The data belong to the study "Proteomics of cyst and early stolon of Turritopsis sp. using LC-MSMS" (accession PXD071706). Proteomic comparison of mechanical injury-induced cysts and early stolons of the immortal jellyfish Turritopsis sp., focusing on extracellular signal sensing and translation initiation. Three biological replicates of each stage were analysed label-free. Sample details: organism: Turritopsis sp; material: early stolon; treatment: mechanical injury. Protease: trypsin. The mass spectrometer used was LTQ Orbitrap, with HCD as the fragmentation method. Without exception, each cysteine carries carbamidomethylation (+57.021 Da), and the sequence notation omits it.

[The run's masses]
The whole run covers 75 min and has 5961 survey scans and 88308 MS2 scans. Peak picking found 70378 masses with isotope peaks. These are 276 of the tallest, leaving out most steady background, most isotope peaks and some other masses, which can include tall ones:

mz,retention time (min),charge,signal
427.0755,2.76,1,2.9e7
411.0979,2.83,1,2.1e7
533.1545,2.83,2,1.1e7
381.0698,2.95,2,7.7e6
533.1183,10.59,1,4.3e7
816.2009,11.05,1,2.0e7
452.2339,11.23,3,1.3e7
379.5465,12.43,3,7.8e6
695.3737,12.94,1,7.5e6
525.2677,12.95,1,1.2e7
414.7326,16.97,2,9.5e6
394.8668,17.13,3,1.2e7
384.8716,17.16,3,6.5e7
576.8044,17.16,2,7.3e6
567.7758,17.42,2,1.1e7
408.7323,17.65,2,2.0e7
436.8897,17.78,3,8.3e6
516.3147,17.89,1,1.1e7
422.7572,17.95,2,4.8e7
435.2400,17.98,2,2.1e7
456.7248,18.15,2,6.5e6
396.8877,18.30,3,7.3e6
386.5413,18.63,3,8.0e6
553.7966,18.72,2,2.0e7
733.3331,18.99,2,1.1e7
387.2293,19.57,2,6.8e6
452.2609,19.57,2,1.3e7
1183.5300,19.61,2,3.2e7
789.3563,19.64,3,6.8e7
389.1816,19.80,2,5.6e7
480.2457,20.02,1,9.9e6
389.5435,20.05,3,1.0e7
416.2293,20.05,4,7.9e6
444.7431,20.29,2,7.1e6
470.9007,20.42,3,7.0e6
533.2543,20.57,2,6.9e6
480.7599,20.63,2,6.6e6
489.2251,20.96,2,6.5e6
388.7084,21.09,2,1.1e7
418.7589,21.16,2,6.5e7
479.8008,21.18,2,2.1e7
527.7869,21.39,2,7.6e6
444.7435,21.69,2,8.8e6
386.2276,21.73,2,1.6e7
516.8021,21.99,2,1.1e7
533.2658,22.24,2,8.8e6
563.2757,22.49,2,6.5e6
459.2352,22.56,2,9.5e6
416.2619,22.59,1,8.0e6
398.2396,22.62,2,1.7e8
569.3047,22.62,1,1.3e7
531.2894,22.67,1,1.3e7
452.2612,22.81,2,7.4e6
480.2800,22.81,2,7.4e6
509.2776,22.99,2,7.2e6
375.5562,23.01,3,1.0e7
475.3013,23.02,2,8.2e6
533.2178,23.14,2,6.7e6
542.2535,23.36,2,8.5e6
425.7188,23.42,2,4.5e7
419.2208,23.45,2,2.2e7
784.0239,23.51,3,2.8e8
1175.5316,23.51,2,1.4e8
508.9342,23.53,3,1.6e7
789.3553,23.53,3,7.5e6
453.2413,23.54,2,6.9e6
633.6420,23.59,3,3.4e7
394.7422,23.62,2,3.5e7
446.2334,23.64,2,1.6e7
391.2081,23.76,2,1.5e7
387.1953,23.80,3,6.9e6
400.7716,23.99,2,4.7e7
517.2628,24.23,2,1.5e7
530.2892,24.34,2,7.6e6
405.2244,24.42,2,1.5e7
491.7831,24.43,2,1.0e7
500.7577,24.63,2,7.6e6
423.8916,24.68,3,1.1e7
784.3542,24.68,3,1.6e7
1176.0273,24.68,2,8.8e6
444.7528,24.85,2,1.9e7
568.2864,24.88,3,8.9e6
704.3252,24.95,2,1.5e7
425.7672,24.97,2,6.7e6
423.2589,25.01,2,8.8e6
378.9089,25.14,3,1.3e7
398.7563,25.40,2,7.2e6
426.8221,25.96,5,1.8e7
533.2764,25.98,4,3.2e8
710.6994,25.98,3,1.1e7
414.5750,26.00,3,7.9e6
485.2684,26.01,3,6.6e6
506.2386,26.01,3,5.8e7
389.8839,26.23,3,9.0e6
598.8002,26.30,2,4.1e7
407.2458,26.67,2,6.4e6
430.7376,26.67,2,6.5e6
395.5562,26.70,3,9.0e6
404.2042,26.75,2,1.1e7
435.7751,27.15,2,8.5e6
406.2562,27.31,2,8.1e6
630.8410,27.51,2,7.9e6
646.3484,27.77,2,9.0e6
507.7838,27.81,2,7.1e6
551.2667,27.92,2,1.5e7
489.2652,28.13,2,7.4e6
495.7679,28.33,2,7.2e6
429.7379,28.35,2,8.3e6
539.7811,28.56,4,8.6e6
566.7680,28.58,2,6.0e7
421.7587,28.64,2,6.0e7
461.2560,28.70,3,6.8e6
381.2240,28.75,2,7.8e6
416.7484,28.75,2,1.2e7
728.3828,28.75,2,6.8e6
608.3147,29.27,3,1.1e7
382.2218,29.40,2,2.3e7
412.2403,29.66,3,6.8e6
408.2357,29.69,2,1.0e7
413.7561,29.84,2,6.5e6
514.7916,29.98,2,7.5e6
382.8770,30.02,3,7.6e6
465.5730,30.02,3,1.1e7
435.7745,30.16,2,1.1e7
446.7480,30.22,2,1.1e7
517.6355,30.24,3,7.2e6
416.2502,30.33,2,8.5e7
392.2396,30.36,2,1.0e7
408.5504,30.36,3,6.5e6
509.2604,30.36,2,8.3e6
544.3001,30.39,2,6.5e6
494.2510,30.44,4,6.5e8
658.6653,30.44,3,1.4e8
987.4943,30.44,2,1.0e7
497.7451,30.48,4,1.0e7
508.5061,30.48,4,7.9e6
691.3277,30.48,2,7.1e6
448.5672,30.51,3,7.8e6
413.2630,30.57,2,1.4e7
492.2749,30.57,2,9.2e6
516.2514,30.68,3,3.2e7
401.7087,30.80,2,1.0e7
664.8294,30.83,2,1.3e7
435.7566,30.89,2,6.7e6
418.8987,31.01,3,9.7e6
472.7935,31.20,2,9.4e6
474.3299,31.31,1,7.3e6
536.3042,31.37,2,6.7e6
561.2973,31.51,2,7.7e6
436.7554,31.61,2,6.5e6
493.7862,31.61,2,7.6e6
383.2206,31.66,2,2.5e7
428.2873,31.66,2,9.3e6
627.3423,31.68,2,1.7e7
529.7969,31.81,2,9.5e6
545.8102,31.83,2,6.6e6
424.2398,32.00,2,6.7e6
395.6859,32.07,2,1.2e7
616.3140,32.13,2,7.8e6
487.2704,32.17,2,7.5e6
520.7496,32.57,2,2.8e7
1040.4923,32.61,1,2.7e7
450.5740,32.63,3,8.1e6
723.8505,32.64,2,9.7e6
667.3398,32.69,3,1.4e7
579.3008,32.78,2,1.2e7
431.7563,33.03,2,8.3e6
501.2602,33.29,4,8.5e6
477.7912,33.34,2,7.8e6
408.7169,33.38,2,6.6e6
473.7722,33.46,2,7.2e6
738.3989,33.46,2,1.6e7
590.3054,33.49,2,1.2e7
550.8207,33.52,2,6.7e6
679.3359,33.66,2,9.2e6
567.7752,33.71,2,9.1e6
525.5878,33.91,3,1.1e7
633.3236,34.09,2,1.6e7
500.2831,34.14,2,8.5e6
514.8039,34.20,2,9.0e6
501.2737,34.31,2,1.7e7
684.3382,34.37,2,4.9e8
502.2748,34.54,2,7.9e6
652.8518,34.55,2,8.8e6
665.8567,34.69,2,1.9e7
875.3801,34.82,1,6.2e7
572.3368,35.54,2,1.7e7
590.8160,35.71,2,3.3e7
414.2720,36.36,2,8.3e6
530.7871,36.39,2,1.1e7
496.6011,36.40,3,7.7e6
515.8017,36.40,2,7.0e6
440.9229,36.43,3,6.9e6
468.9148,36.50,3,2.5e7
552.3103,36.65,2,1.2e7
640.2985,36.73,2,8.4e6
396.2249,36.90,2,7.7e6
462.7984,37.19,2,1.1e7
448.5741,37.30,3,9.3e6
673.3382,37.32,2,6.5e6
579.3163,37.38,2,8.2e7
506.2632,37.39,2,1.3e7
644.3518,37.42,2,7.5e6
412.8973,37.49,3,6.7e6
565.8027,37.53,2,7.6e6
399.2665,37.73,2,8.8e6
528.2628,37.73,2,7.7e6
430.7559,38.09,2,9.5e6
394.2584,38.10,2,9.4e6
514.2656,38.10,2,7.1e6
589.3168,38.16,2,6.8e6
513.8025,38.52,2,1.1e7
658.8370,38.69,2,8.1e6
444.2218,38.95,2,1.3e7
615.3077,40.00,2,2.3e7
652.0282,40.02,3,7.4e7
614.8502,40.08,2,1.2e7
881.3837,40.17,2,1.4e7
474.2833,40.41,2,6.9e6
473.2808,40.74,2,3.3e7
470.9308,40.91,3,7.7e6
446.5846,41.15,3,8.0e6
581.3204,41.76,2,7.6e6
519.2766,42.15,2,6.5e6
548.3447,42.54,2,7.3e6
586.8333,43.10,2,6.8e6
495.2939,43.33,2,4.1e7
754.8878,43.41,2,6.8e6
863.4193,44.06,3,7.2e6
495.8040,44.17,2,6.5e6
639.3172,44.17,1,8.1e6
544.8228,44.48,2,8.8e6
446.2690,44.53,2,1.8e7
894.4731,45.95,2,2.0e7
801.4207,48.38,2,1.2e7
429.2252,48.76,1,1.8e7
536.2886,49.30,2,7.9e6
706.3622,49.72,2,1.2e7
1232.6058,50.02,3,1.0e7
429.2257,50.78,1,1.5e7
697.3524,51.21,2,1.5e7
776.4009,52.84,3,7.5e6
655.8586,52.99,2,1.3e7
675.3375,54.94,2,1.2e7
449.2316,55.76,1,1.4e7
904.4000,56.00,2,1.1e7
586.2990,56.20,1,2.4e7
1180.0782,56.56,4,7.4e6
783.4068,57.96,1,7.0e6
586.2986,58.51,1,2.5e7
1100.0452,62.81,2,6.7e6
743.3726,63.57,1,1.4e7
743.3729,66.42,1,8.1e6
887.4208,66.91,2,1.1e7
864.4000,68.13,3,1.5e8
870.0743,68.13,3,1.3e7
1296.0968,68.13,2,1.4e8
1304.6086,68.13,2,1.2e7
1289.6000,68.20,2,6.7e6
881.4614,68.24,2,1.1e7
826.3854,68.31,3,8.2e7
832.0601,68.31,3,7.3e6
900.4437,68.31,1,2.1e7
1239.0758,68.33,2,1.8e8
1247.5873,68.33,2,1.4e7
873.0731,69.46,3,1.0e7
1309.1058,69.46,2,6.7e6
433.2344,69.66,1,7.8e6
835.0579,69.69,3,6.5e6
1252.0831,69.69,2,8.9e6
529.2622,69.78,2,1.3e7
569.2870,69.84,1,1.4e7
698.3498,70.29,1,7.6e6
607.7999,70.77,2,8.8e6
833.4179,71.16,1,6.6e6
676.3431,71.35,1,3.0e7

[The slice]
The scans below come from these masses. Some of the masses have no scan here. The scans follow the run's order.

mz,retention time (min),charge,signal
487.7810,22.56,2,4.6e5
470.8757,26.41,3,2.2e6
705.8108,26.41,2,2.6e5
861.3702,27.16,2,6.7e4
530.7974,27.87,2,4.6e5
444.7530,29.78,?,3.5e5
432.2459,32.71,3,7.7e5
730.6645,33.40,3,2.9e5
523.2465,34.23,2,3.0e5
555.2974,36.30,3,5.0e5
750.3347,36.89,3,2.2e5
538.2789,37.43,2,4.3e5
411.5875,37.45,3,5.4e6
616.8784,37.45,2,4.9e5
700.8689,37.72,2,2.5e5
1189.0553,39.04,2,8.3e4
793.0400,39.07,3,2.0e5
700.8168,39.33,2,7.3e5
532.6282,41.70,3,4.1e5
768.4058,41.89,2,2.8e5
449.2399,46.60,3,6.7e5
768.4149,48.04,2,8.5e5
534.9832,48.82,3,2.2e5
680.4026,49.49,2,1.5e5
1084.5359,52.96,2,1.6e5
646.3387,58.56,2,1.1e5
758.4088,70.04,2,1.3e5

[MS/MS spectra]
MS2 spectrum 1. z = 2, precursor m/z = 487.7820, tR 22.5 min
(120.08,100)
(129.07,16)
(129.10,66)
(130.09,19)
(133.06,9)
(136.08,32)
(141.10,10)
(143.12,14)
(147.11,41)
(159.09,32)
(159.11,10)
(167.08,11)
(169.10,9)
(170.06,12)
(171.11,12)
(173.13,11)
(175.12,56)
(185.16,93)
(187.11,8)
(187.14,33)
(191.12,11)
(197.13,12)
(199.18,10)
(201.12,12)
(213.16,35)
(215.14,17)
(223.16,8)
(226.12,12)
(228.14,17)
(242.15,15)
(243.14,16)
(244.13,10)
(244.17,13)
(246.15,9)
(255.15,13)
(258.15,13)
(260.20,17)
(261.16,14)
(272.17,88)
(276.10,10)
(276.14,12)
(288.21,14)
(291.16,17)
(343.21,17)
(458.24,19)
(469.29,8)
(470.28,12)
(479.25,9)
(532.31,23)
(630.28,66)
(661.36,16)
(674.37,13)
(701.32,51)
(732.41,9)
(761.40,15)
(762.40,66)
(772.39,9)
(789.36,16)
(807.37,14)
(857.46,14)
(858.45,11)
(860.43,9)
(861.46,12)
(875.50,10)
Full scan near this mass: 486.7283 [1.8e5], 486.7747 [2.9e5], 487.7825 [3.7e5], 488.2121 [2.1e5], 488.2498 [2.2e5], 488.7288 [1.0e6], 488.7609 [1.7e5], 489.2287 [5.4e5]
Possible identities:
- VLTEAAVSGK: 0.99
Annotated peaks: 185.16 [a2], 762.40 [y8], 129.10 [y1-H2O], 147.11 [y1], 213.16 [b2], 532.31 [y6], 130.09 [y1-NH3], 291.16 [y3], 661.36 [y7], 242.15 [int AAV], 857.46 [y9-H2O], 258.15 [y6-NH3²⁺], 858.45 [y9-NH3], 875.50 [y9], 187.11 [y2-NH3]

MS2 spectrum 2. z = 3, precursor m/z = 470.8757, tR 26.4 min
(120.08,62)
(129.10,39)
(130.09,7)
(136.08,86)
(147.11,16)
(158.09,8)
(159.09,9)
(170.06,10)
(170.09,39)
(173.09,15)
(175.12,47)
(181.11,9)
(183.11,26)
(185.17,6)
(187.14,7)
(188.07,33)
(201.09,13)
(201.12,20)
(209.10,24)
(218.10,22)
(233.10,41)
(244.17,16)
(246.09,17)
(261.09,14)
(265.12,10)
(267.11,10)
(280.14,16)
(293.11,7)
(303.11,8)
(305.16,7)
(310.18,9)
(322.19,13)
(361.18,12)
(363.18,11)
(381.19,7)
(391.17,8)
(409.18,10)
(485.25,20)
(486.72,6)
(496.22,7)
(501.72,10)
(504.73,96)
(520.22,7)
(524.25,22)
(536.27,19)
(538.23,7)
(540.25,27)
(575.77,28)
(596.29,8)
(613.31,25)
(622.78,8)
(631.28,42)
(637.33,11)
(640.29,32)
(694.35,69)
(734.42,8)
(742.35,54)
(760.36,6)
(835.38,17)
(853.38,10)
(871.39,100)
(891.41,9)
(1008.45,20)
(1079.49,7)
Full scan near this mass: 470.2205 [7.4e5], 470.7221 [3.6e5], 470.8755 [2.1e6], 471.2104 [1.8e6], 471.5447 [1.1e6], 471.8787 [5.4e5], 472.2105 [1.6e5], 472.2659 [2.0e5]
Possible identities:
- MEAAHEEQYFR: 0.99
Annotated peaks: 871.39 [y6], 504.73 [y7²⁺], 136.08 [imm Y], 120.08 [imm F], 742.35 [y5], 175.12 [y1], 631.28 [y10-H2O²⁺], 233.10 [a2], 640.29 [y10²⁺], 575.77 [y9²⁺], 540.25 [y8²⁺], 613.31 [y4], 209.10 [int AH], 1008.45 [y7], 485.25 [y3], 280.14 [int AAH], 173.09 [int EA-CO], 261.09 [b2], 201.09 [int EA], 322.19 [y2], 853.38 [y6-H2O], 267.11 [int HE], 409.18 [int EAAH], 181.11 [int AH-CO], 158.09 [y1-NH3], 596.29 [y4-NH3], 496.22 [y7-NH3²⁺], 1079.49 [y8], 305.16 [y2-NH3]

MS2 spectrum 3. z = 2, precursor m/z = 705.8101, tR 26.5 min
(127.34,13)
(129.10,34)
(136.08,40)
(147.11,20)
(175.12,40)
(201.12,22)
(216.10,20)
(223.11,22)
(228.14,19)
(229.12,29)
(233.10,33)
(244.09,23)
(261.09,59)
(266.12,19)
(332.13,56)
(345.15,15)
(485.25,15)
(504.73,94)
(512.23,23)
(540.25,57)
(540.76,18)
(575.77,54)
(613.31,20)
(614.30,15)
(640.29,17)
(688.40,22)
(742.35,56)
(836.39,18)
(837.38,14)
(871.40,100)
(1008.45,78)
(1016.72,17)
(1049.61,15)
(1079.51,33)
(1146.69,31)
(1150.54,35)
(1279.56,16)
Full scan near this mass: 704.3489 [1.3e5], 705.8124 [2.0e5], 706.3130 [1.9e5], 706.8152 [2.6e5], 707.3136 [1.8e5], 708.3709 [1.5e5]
The same neutral mass as scan 2, at another charge and at about the same time. Shared peaks include that scan's y5, y6, y7, y7²⁺, y8, y8²⁺, y9²⁺ and y10²⁺.
Possible identities:
- MEAAHEEQYFR: 0.99
Annotated peaks: 871.40 [y6], 504.73 [y7²⁺], 1008.45 [y7], 261.09 [b2], 540.25 [y8²⁺], 332.13 [b3], 742.35 [y5], 575.77 [y9²⁺], 136.08 [imm Y], 175.12 [y1], 1150.54 [y9], 233.10 [a2], 1079.51 [y8], 613.31 [y4], 640.29 [y10²⁺], 1279.56 [y10], 485.25 [y3]

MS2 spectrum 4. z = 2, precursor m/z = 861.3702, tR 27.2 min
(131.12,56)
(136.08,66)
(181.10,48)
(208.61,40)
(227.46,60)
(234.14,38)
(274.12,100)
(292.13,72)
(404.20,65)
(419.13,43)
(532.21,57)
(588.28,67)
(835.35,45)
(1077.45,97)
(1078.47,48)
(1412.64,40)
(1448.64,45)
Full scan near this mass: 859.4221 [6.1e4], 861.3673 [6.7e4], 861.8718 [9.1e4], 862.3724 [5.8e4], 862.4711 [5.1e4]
Possible identities:
- ICEEINQCSPSPCK: 0.90
Annotated peaks: 274.12 [b2], 1077.45 [y9], 588.28 [y5], 404.20 [y3], 532.21 [b4], 835.35 [y7], 419.13 [int CEE]

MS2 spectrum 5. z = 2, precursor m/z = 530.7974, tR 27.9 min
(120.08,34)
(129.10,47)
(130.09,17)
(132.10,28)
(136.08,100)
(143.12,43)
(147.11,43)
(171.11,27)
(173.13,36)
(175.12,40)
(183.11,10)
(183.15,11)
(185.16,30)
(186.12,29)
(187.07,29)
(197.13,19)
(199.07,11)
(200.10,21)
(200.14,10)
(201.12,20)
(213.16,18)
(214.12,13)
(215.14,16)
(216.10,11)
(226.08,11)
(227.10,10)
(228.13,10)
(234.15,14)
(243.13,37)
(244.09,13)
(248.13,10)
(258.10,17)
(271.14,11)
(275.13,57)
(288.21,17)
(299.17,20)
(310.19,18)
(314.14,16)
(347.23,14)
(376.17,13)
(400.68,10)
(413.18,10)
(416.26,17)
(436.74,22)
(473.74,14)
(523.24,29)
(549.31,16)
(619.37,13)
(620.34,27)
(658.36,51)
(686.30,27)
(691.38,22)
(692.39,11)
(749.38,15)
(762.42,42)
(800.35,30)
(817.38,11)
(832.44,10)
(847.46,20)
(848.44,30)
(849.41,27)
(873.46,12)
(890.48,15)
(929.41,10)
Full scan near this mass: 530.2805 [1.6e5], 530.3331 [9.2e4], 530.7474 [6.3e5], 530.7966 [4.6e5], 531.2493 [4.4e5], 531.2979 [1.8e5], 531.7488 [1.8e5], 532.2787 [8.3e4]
Possible identities:
- VAQAAAAMLSK: 0.99
Annotated peaks: 129.10 [y1-H2O], 143.12 [a2], 147.11 [y1], 762.42 [y8], 171.11 [b2], 620.34 [y6], 691.38 [y7], 436.74 [y9-H2O²⁺], 299.17 [b3], 130.09 [y1-NH3], 549.31 [y5], 890.48 [y9], 347.23 [y3], 234.15 [y2], 214.12 [int AAA], 873.46 [y9-NH3], 271.14 [int AQA]

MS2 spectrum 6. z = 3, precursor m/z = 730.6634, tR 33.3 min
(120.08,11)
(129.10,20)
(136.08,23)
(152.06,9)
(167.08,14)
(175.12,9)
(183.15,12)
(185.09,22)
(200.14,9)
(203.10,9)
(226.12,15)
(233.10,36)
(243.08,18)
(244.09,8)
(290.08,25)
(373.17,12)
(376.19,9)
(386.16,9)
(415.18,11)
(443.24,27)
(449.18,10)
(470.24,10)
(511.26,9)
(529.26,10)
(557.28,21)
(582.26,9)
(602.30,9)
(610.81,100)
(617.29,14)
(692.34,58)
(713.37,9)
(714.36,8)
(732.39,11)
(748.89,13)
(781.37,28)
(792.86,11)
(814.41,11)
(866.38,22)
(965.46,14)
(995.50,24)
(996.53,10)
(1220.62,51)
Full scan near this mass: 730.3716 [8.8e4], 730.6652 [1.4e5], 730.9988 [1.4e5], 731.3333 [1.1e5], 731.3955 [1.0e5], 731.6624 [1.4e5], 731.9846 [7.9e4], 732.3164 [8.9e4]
Possible identities:
- EMGSCEIYPQTLSHNPNGR: 0.99
Annotated peaks: 610.81 [y11²⁺], 692.34 [y12²⁺], 1220.62 [y11], 233.10 [a2], 781.37 [y7], 443.24 [y4], 290.08 [int CE], 995.50 [y9], 136.08 [imm Y], 557.28 [y5], 243.08 [b2-H2O], 226.12 [int PQ], 965.46 [y17²⁺], 748.89 [y13²⁺], 175.12 [y1], 602.30 [y11-NH3²⁺]

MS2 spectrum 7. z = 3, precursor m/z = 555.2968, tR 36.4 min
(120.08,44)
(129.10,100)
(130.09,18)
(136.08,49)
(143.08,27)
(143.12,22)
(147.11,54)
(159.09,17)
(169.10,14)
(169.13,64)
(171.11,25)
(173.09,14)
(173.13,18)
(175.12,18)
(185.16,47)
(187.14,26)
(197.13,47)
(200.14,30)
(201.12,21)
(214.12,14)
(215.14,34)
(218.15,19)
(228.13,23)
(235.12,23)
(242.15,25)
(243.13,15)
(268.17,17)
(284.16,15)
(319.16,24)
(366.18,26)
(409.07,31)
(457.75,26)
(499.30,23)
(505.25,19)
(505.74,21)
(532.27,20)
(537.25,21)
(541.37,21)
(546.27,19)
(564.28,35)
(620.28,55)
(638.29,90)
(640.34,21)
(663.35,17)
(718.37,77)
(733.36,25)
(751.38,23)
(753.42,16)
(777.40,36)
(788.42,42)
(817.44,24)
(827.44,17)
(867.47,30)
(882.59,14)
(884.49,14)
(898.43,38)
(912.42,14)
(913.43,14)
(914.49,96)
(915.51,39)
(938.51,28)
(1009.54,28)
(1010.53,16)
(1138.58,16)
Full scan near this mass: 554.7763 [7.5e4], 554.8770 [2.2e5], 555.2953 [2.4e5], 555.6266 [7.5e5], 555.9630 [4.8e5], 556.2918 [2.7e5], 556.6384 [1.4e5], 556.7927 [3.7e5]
Possible identities:
- HPSEIVNVGDEIQVK: 0.90
Annotated peaks: 129.10 [y1-H2O], 147.11 [y1], 788.42 [y7], 777.40 [b7], 564.28 [b5], 235.12 [b2], 546.27 [b5-H2O], 130.09 [y1-NH3], 663.35 [b6]

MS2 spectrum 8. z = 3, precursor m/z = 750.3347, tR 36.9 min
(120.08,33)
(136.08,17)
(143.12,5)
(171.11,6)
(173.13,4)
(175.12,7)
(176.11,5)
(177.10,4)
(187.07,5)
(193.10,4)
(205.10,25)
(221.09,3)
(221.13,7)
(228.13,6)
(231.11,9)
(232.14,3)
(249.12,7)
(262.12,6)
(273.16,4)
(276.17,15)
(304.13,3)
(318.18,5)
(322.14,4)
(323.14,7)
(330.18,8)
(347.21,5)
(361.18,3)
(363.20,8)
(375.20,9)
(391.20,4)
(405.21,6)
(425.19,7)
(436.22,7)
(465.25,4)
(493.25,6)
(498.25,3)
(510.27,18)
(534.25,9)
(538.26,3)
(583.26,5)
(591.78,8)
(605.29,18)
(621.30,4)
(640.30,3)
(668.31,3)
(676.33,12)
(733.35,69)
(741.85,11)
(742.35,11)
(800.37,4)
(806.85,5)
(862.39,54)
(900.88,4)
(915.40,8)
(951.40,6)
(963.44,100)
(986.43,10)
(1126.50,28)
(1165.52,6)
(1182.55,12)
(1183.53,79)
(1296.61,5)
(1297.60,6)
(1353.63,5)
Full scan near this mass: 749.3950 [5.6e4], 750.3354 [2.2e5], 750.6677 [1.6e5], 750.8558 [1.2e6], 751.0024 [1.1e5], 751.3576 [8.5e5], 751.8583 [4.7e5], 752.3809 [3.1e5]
Possible identities:
- FTVTGMGEEDPVADNSTHEGR: 0.99
Annotated peaks: 120.08 [imm F], 1182.55 [y11], 986.43 [y9], 534.25 [y10-H2O²⁺], 231.11 [b2-H2O], 591.78 [y11²⁺], 330.18 [b3-H2O], 915.40 [y8], 221.13 [a2], 175.12 [y1], 249.12 [b2], 951.40 [y18²⁺], 1165.52 [y11-NH3], 1297.60 [y12], 583.26 [y11-NH3²⁺], 806.85 [y15²⁺], 800.37 [y7], 900.88 [y17²⁺], 668.31 [y6-H2O], 361.18 [y3], 498.25 [y4], 232.14 [y2]

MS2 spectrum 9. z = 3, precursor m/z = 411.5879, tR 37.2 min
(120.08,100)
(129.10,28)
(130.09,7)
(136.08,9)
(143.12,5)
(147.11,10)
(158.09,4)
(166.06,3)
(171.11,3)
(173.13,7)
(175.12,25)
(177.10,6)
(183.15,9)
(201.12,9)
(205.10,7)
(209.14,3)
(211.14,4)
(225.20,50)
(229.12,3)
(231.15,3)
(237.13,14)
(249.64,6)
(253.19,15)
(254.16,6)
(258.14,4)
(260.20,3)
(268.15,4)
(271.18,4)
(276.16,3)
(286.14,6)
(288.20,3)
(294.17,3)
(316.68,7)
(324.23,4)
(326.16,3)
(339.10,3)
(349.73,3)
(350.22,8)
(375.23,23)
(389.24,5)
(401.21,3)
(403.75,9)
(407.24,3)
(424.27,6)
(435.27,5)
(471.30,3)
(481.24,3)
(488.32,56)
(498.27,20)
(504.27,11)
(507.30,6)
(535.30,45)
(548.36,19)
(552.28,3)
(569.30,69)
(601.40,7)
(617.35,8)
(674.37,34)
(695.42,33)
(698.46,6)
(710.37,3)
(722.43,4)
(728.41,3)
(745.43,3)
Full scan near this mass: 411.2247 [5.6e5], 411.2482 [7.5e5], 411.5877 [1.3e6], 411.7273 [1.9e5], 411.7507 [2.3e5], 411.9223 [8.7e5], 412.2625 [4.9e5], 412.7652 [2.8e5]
Possible identities:
- VHIGQPLISIR: 0.99
Annotated peaks: 488.32 [y4], 535.30 [b5], 175.12 [y1], 375.23 [y3], 237.13 [b2], 350.22 [b3], 316.68 [b6²⁺], 601.40 [y5], 507.30 [a5], 698.46 [y6], 158.09 [y1-NH3], 271.18 [y2-NH3], 268.15 [b5²⁺], 324.23 [int PLI], 349.73 [y6²⁺], 288.20 [y2], 209.14 [a2], 745.43 [b7], 407.24 [b4], 728.41 [b7-NH3]

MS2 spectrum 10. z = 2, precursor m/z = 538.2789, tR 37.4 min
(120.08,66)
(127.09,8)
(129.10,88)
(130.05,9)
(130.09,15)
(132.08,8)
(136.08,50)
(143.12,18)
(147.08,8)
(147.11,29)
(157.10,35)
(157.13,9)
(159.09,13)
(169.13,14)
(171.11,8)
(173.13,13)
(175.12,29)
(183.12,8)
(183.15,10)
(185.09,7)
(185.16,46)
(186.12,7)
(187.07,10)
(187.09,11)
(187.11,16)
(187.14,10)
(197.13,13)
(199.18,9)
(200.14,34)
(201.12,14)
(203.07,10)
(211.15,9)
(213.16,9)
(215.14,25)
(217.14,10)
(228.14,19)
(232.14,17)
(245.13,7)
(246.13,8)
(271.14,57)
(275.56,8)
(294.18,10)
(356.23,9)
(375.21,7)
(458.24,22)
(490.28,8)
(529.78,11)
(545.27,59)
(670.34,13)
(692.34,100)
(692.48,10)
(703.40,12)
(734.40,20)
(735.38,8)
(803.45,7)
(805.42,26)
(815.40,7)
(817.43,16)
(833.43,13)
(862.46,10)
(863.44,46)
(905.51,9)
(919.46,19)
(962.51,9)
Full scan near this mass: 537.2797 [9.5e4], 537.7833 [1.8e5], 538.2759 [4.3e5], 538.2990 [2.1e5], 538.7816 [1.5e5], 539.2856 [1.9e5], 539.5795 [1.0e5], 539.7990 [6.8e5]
Possible identities:
- GVNLFSPEGR: 0.99
Annotated peaks: 692.34 [y6], 129.10 [a2], 120.08 [imm F], 545.27 [y5], 271.14 [b3], 157.10 [b2], 200.14 [int NL-CO], 175.12 [y1], 805.42 [y7], 458.24 [y4], 919.46 [y8], 228.14 [int NL], 232.14 [y2], 187.07 [int EG], 375.21 [int NLF], 185.09 [int SP]

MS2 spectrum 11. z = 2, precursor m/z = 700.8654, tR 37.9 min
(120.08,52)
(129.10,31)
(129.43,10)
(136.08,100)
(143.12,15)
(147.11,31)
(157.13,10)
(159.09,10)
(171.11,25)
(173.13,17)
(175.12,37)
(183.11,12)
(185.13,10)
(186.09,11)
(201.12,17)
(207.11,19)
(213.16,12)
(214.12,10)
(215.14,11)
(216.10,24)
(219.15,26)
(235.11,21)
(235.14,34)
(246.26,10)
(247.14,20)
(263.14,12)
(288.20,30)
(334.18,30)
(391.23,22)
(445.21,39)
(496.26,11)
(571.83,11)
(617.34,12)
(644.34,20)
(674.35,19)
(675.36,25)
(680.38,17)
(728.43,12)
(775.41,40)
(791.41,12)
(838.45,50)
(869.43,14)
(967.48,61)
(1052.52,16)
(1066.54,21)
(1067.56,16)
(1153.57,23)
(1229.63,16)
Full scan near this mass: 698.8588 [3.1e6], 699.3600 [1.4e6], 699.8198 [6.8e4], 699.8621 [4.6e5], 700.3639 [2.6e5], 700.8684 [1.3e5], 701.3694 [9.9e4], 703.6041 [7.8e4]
Possible identities:
- VAYVEGTAIASYR as its M+1 isotope: 0.99
Annotated peaks: 136.08 [imm Y], 967.48 [y9], 838.45 [y8], 175.12 [y1], 334.18 [b3], 171.11 [b2], 1066.54 [y10], 680.38 [y6], 1229.63 [y11], 143.12 [a2], 791.41 [b8], 496.26 [y4]

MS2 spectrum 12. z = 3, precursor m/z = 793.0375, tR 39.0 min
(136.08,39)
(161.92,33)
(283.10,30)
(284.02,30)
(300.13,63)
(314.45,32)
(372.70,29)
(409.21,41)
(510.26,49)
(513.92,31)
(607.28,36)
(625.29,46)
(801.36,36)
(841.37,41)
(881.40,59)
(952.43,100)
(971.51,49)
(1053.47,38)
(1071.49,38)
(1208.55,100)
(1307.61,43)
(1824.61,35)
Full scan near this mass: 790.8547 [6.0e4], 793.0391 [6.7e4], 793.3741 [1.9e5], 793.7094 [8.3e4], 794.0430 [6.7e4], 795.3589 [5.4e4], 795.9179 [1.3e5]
Possible identities:
- QGNPLDTDTQVGAQASQEQFDK: 0.90
Annotated peaks: 952.43 [y8], 1208.55 [y11], 300.13 [b3], 881.40 [y7], 510.26 [b5], 625.29 [b6], 1307.61 [y12], 841.37 [b8], 409.21 [y3], 607.28 [b6-H2O], 283.10 [b3-NH3]

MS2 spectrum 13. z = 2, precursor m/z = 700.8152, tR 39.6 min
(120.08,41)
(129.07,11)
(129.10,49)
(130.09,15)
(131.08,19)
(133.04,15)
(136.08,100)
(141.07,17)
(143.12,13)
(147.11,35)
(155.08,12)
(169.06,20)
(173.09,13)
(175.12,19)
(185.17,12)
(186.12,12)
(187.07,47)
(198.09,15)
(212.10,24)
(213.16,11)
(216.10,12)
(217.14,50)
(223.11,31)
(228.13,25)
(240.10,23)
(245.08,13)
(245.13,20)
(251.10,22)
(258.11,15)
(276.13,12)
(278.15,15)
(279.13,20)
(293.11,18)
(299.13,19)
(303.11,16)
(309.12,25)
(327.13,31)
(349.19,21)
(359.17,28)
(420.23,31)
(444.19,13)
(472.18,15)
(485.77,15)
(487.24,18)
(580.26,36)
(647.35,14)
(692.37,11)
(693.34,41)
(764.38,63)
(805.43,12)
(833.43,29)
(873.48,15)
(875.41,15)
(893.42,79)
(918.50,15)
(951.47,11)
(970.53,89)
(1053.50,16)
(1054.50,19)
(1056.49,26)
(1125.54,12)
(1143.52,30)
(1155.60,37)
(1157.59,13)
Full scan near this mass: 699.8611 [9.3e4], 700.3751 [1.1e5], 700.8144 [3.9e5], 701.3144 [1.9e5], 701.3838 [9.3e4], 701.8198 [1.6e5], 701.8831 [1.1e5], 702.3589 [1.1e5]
Possible identities:
- EGASYEAICAAMK: 0.99
Annotated peaks: 136.08 [imm Y], 893.42 [y8], 764.38 [y7], 129.10 [y1-H2O], 187.07 [b2], 693.34 [y6], 580.26 [y5], 147.11 [y1], 327.13 [b4-H2O], 420.23 [y4], 223.11 [int SY-CO], 1143.52 [y10], 1056.49 [y9], 240.10 [b3-H2O], 251.10 [int SY], 349.19 [y3], 169.06 [b2-H2O], 293.11 [int YE], 303.11 [int CAA], 258.11 [b3], 278.15 [y2], 198.09 [int GAS-H2O], 133.04 [imm C(cam)], 130.09 [y1-NH3], 875.41 [y8-H2O], 216.10 [int GAS], 129.07 [int GA]

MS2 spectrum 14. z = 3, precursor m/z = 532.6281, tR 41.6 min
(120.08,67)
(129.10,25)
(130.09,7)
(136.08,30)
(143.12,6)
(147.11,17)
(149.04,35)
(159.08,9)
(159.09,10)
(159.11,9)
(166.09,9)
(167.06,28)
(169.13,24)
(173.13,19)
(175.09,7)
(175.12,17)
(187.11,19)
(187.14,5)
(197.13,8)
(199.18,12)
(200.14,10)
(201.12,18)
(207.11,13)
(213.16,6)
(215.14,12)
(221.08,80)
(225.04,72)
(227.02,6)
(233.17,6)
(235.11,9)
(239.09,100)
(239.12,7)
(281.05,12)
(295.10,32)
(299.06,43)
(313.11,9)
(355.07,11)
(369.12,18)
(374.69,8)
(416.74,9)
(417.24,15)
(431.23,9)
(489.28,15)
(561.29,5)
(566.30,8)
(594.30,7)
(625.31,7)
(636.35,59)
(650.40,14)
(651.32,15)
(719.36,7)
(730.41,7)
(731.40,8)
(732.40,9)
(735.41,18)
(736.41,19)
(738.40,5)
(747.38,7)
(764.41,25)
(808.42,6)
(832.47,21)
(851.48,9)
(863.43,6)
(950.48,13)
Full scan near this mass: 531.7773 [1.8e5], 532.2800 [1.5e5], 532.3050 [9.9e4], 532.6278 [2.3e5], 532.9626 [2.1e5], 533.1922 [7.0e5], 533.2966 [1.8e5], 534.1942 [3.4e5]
Possible identities:
- GGQTHLGLPVFNTVR: 0.99
Annotated peaks: 120.08 [imm F], 636.35 [y5], 764.41 [b8], 832.47 [y7], 736.41 [a8], 735.41 [y6], 175.12 [y1], 489.28 [y4], 651.32 [b7], 416.74 [y7²⁺], 431.23 [b9²⁺], 566.30 [a6], 594.30 [b6], 747.38 [b8-NH3]

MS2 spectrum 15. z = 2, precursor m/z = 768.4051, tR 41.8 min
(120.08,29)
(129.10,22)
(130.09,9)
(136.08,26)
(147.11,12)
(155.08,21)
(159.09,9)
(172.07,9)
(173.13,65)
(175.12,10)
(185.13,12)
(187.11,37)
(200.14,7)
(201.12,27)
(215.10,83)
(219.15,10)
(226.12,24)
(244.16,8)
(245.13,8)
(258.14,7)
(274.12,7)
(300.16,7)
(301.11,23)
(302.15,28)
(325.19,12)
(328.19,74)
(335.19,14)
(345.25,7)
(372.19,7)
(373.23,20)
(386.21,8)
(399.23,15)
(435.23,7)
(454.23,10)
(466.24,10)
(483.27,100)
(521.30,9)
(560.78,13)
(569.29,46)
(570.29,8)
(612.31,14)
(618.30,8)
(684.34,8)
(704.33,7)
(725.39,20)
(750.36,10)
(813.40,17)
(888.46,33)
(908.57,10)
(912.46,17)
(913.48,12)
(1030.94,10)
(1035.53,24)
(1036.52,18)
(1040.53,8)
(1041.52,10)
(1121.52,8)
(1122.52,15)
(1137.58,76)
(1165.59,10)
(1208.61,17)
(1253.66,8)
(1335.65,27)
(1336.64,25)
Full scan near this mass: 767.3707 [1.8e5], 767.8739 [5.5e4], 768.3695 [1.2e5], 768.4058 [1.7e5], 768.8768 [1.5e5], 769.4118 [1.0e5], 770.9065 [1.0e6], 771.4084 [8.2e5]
Possible identities:
- DVLAPQVEYSVTSK: 0.99
Annotated peaks: 215.10 [b2], 1137.58 [y10], 328.19 [b3], 569.29 [y10²⁺], 187.11 [a2], 136.08 [imm Y], 129.10 [y1-H2O], 813.40 [y7], 912.46 [y8], 1208.61 [y11], 399.23 [b4], 335.19 [y3], 560.78 [y10-NH3²⁺], 325.19 [int PQV], 147.11 [y1], 454.23 [int PQVE], 130.09 [y1-NH3], 521.30 [y5], 1040.53 [y9]

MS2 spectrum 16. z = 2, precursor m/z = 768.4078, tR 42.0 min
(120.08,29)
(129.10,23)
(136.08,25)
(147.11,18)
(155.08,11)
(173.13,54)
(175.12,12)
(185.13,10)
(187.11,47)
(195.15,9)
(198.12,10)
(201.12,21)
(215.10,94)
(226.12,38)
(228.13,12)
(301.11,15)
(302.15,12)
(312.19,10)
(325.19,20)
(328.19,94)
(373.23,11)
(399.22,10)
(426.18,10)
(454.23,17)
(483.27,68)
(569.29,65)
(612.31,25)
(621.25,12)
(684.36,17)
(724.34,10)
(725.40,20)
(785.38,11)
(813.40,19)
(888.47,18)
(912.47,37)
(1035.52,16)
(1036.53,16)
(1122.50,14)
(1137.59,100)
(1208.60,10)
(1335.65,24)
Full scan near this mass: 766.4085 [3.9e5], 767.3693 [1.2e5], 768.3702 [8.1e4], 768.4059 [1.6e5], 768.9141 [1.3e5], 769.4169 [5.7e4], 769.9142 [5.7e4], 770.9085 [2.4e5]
The same precursor as scan 15 and at about the same time. The peaks in common include that scan's b3, b4, y1, y7, y8, y10, y10²⁺ and y11.
Possible identities:
- DVLAPQVEYSVTSK: 0.99
Annotated peaks: 1137.59 [y10], 215.10 [b2], 328.19 [b3], 569.29 [y10²⁺], 173.13 [int VT-CO], 187.11 [a2], 226.12 [int PQ], 912.47 [y8], 136.08 [imm Y], 129.10 [y1-H2O], 201.12 [int VT], 325.19 [int PQV], 813.40 [y7], 147.11 [y1], 684.36 [y6], 454.23 [int PQVE], 228.13 [int QV], 1208.60 [y11], 399.22 [b4], 198.12 [int PQ-CO], 185.13 [int LA]

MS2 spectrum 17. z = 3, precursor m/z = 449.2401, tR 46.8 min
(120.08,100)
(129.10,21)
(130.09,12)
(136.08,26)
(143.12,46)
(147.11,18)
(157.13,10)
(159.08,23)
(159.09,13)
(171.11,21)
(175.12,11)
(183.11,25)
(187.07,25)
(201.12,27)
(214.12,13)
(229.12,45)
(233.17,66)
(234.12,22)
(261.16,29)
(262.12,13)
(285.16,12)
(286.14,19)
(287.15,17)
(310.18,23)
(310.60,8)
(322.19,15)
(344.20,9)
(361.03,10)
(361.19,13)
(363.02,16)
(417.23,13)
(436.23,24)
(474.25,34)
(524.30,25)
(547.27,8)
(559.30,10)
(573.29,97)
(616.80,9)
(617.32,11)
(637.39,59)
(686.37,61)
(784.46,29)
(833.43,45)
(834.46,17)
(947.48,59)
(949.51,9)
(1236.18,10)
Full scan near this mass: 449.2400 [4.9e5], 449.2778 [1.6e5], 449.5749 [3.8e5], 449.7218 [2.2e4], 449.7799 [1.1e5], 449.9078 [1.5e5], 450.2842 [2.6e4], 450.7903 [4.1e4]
Possible identities:
- LDAVNFIHNFR: 0.99
Annotated peaks: 120.08 [imm F], 573.29 [y4], 233.17 [int FI-CO], 686.37 [y5], 947.48 [y7], 143.12 [int AV-CO], 833.43 [y6], 229.12 [b2], 474.25 [y7²⁺], 261.16 [int FI], 201.12 [a2], 187.07 [int DA], 436.23 [y3], 159.08 [int DA-CO], 234.12 [int NF-CO], 171.11 [int AV], 286.14 [int DAV], 287.15 [y4²⁺], 322.19 [y2], 214.12 [int VN], 262.12 [int NF], 361.19 [int VNF], 417.23 [y6²⁺], 175.12 [y1], 559.30 [y9²⁺], 616.80 [y10²⁺]

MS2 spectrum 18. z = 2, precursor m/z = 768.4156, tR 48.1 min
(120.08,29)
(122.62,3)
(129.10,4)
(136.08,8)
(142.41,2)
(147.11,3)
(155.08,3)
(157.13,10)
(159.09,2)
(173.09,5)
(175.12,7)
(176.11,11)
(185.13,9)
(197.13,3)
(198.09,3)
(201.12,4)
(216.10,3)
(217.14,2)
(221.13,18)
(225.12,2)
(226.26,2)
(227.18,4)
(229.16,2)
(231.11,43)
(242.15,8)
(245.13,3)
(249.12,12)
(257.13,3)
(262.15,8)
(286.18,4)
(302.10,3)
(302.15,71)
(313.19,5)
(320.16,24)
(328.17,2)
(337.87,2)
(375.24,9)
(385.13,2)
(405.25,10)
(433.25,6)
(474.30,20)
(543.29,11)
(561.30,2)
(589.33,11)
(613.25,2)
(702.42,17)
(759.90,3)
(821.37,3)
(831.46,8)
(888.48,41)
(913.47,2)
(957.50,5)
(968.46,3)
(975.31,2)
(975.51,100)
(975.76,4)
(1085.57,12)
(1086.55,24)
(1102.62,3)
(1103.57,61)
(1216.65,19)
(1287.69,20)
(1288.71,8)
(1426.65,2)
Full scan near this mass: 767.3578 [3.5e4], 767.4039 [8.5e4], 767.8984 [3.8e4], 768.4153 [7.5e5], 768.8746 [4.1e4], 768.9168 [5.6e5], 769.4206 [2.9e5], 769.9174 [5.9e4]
Possible identities:
- FTALQSGEIDVLSR: 0.99
Annotated peaks: 975.51 [y9], 302.15 [b3-H2O], 1103.57 [y10], 231.11 [b2-H2O], 888.48 [y8], 120.08 [imm F], 1086.55 [y10-NH3], 320.16 [b3], 1287.69 [y12], 474.30 [y4], 1216.65 [y11], 221.13 [a2], 702.42 [y6], 249.12 [b2], 1085.57 [y10-H2O], 589.33 [y5], 405.25 [a4], 157.13 [int AL-CO], 375.24 [y3], 185.13 [int AL], 831.46 [y7], 262.15 [y2], 242.15 [int LQ], 175.12 [y1], 433.25 [b4], 173.09 [int TA], 957.50 [y9-H2O], 313.19 [int ALQ], 286.18 [int TAL], 201.12 [int LS], 216.10 [int QS], 155.08 [int TA-H2O], 759.90 [precursor-NH3²⁺], 198.09 [int QS-H2O], 245.13 [y2-NH3], 561.30 [b5]

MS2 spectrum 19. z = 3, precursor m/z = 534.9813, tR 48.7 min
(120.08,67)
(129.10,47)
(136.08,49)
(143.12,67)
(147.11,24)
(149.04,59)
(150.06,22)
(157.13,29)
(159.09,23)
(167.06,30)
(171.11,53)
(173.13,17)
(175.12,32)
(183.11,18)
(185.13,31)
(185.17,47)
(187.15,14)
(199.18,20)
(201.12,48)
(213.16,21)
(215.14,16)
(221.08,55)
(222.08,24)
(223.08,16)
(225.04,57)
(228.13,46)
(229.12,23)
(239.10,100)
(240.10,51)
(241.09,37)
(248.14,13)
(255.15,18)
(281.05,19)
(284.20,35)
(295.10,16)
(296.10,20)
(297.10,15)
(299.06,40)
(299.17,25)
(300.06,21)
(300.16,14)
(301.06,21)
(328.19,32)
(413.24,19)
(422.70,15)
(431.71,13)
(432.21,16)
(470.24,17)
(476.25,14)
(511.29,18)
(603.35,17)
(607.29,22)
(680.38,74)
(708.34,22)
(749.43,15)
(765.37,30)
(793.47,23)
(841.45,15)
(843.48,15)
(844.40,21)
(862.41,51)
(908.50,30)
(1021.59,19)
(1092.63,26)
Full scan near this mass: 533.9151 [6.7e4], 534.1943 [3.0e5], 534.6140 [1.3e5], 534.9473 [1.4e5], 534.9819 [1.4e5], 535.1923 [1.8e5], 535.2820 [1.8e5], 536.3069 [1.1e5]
Possible identities:
- AGVAVIAIDLPIHGTR: 0.99
Annotated peaks: 680.38 [y6], 228.13 [b3], 175.12 [y1], 908.50 [y8], 1092.63 [y10], 299.17 [b4], 793.47 [y7], 1021.59 [y9], 511.29 [y9²⁺], 470.24 [y4], 603.35 [y11²⁺]
Likely co-fragmented peptide: AVLVDLEPGTMDSVR (3+), giving 171.11 [b2], 284.20 [b3], 476.25 [y4], 607.29 [y5], 862.41 [y8]

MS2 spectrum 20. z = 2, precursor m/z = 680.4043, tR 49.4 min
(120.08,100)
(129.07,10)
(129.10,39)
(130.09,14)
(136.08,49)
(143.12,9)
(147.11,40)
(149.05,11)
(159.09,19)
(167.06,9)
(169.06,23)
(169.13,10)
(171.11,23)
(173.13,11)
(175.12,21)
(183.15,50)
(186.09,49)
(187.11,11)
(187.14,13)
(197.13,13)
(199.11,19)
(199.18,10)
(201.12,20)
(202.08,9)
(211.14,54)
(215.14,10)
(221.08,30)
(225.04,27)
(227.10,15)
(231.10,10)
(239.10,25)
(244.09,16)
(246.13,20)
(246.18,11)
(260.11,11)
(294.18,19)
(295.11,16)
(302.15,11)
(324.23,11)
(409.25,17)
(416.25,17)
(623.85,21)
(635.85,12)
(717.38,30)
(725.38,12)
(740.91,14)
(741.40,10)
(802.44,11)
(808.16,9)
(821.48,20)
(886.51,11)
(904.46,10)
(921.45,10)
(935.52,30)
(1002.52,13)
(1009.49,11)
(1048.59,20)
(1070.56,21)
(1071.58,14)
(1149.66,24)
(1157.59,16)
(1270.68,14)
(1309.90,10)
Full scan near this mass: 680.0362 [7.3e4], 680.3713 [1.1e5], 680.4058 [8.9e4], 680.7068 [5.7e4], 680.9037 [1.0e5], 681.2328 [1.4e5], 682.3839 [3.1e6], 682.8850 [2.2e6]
Possible identities:
- LPTINGELIYVK: 0.99
Annotated peaks: 211.14 [b2], 183.15 [a2], 136.08 [imm Y], 147.11 [y1], 129.10 [y1-H2O], 935.52 [y8], 1149.66 [y10], 623.85 [y11²⁺], 821.48 [y7], 1048.59 [y9], 294.18 [b3-H2O], 409.25 [y3], 130.09 [y1-NH3], 725.38 [b7], 246.18 [y2]

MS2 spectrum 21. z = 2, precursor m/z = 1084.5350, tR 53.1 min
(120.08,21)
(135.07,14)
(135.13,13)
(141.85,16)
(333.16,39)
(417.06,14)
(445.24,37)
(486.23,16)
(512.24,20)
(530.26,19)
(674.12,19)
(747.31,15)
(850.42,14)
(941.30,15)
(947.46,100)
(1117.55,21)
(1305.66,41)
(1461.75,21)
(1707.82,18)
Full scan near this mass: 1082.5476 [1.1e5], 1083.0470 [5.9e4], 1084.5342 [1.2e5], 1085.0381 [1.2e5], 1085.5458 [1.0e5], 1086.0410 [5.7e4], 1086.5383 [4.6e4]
Possible identities:
- QGFLTCGVSTGLPGFSNPNSK: 0.45
- QGFITCGVSTGLPGFSNPNSK: 0.45
Annotated peaks under the best match: 947.46 [y9], 1305.66 [y13], 333.16 [b3], 445.24 [y4], 120.08 [imm F], 1117.55 [y11], 1461.75 [y15], 530.26 [b5-NH3], 747.31 [b7-NH3], 850.42 [y8]

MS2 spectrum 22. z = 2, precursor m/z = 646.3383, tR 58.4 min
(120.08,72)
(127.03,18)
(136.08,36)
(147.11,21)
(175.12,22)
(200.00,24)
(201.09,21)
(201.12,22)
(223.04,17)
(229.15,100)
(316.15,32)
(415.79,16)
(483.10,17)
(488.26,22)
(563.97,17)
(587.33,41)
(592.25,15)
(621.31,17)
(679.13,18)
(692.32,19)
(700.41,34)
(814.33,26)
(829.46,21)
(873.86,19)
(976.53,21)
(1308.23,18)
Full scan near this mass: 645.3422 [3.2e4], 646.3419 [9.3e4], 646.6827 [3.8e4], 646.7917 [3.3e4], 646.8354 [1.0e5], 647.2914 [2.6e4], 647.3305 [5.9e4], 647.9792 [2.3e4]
Possible identities:
- [+42.0106]-SSVFEIVNQAR: 0.99
Annotated peaks: 120.08 [imm F], 587.33 [y5], 700.41 [y6], 316.15 [b3], 175.12 [y1], 488.26 [y4], 976.53 [y8], 829.46 [y7], 592.25 [b5]

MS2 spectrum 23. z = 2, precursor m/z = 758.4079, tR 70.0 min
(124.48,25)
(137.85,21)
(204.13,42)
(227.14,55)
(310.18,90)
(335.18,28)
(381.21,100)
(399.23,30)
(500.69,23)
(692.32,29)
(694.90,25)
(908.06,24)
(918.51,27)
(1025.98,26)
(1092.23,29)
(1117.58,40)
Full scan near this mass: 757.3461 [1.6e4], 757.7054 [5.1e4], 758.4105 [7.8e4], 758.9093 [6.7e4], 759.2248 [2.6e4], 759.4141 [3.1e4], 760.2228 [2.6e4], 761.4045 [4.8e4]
Possible identities:
- [+42.0106]-ALTAAQLLDELMGK: 0.90
Annotated peaks: 381.21 [b4-H2O], 310.18 [b3-H2O], 227.14 [b2], 204.13 [y2], 1117.58 [y10], 399.23 [b4], 692.32 [y6], 335.18 [y3], 918.51 [y8]

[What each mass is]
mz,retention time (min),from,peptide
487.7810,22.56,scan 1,VLTEAAVSGK
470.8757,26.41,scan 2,MEAAHEEQYFR
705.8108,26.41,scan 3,MEAAHEEQYFR
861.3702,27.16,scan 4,ICEEINQCSPSPCK
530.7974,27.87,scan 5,VAQAAAAMLSK
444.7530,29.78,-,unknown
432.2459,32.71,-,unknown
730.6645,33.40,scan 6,EMGSCEIYPQTLSHNPNGR
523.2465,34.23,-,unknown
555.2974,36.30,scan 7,HPSEIVNVGDEIQVK
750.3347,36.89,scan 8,FTVTGMGEEDPVADNSTHEGR
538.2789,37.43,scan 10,GVNLFSPEGR
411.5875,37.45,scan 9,VHIGQPLISIR
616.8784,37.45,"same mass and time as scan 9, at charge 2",VHIGQPLISIR
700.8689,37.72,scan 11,VAYVEGTAIASYR as its M+1 isotope
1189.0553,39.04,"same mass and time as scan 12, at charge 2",QGNPLDTDTQVGAQASQEQFDK
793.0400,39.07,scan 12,QGNPLDTDTQVGAQASQEQFDK
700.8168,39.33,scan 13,EGASYEAICAAMK
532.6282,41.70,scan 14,GGQTHLGLPVFNTVR
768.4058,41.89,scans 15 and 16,DVLAPQVEYSVTSK
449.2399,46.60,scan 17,LDAVNFIHNFR
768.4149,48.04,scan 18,FTALQSGEIDVLSR
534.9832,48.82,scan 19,AGVAVIAIDLPIHGTR
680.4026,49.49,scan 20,LPTINGELIYVK
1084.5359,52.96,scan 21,QGFLTCGVSTGLPGFSNPNSK (I or L uncertain)
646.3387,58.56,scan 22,[+42.0106]-SSVFEIVNQAR
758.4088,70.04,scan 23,[+42.0106]-ALTAAQLLDELMGK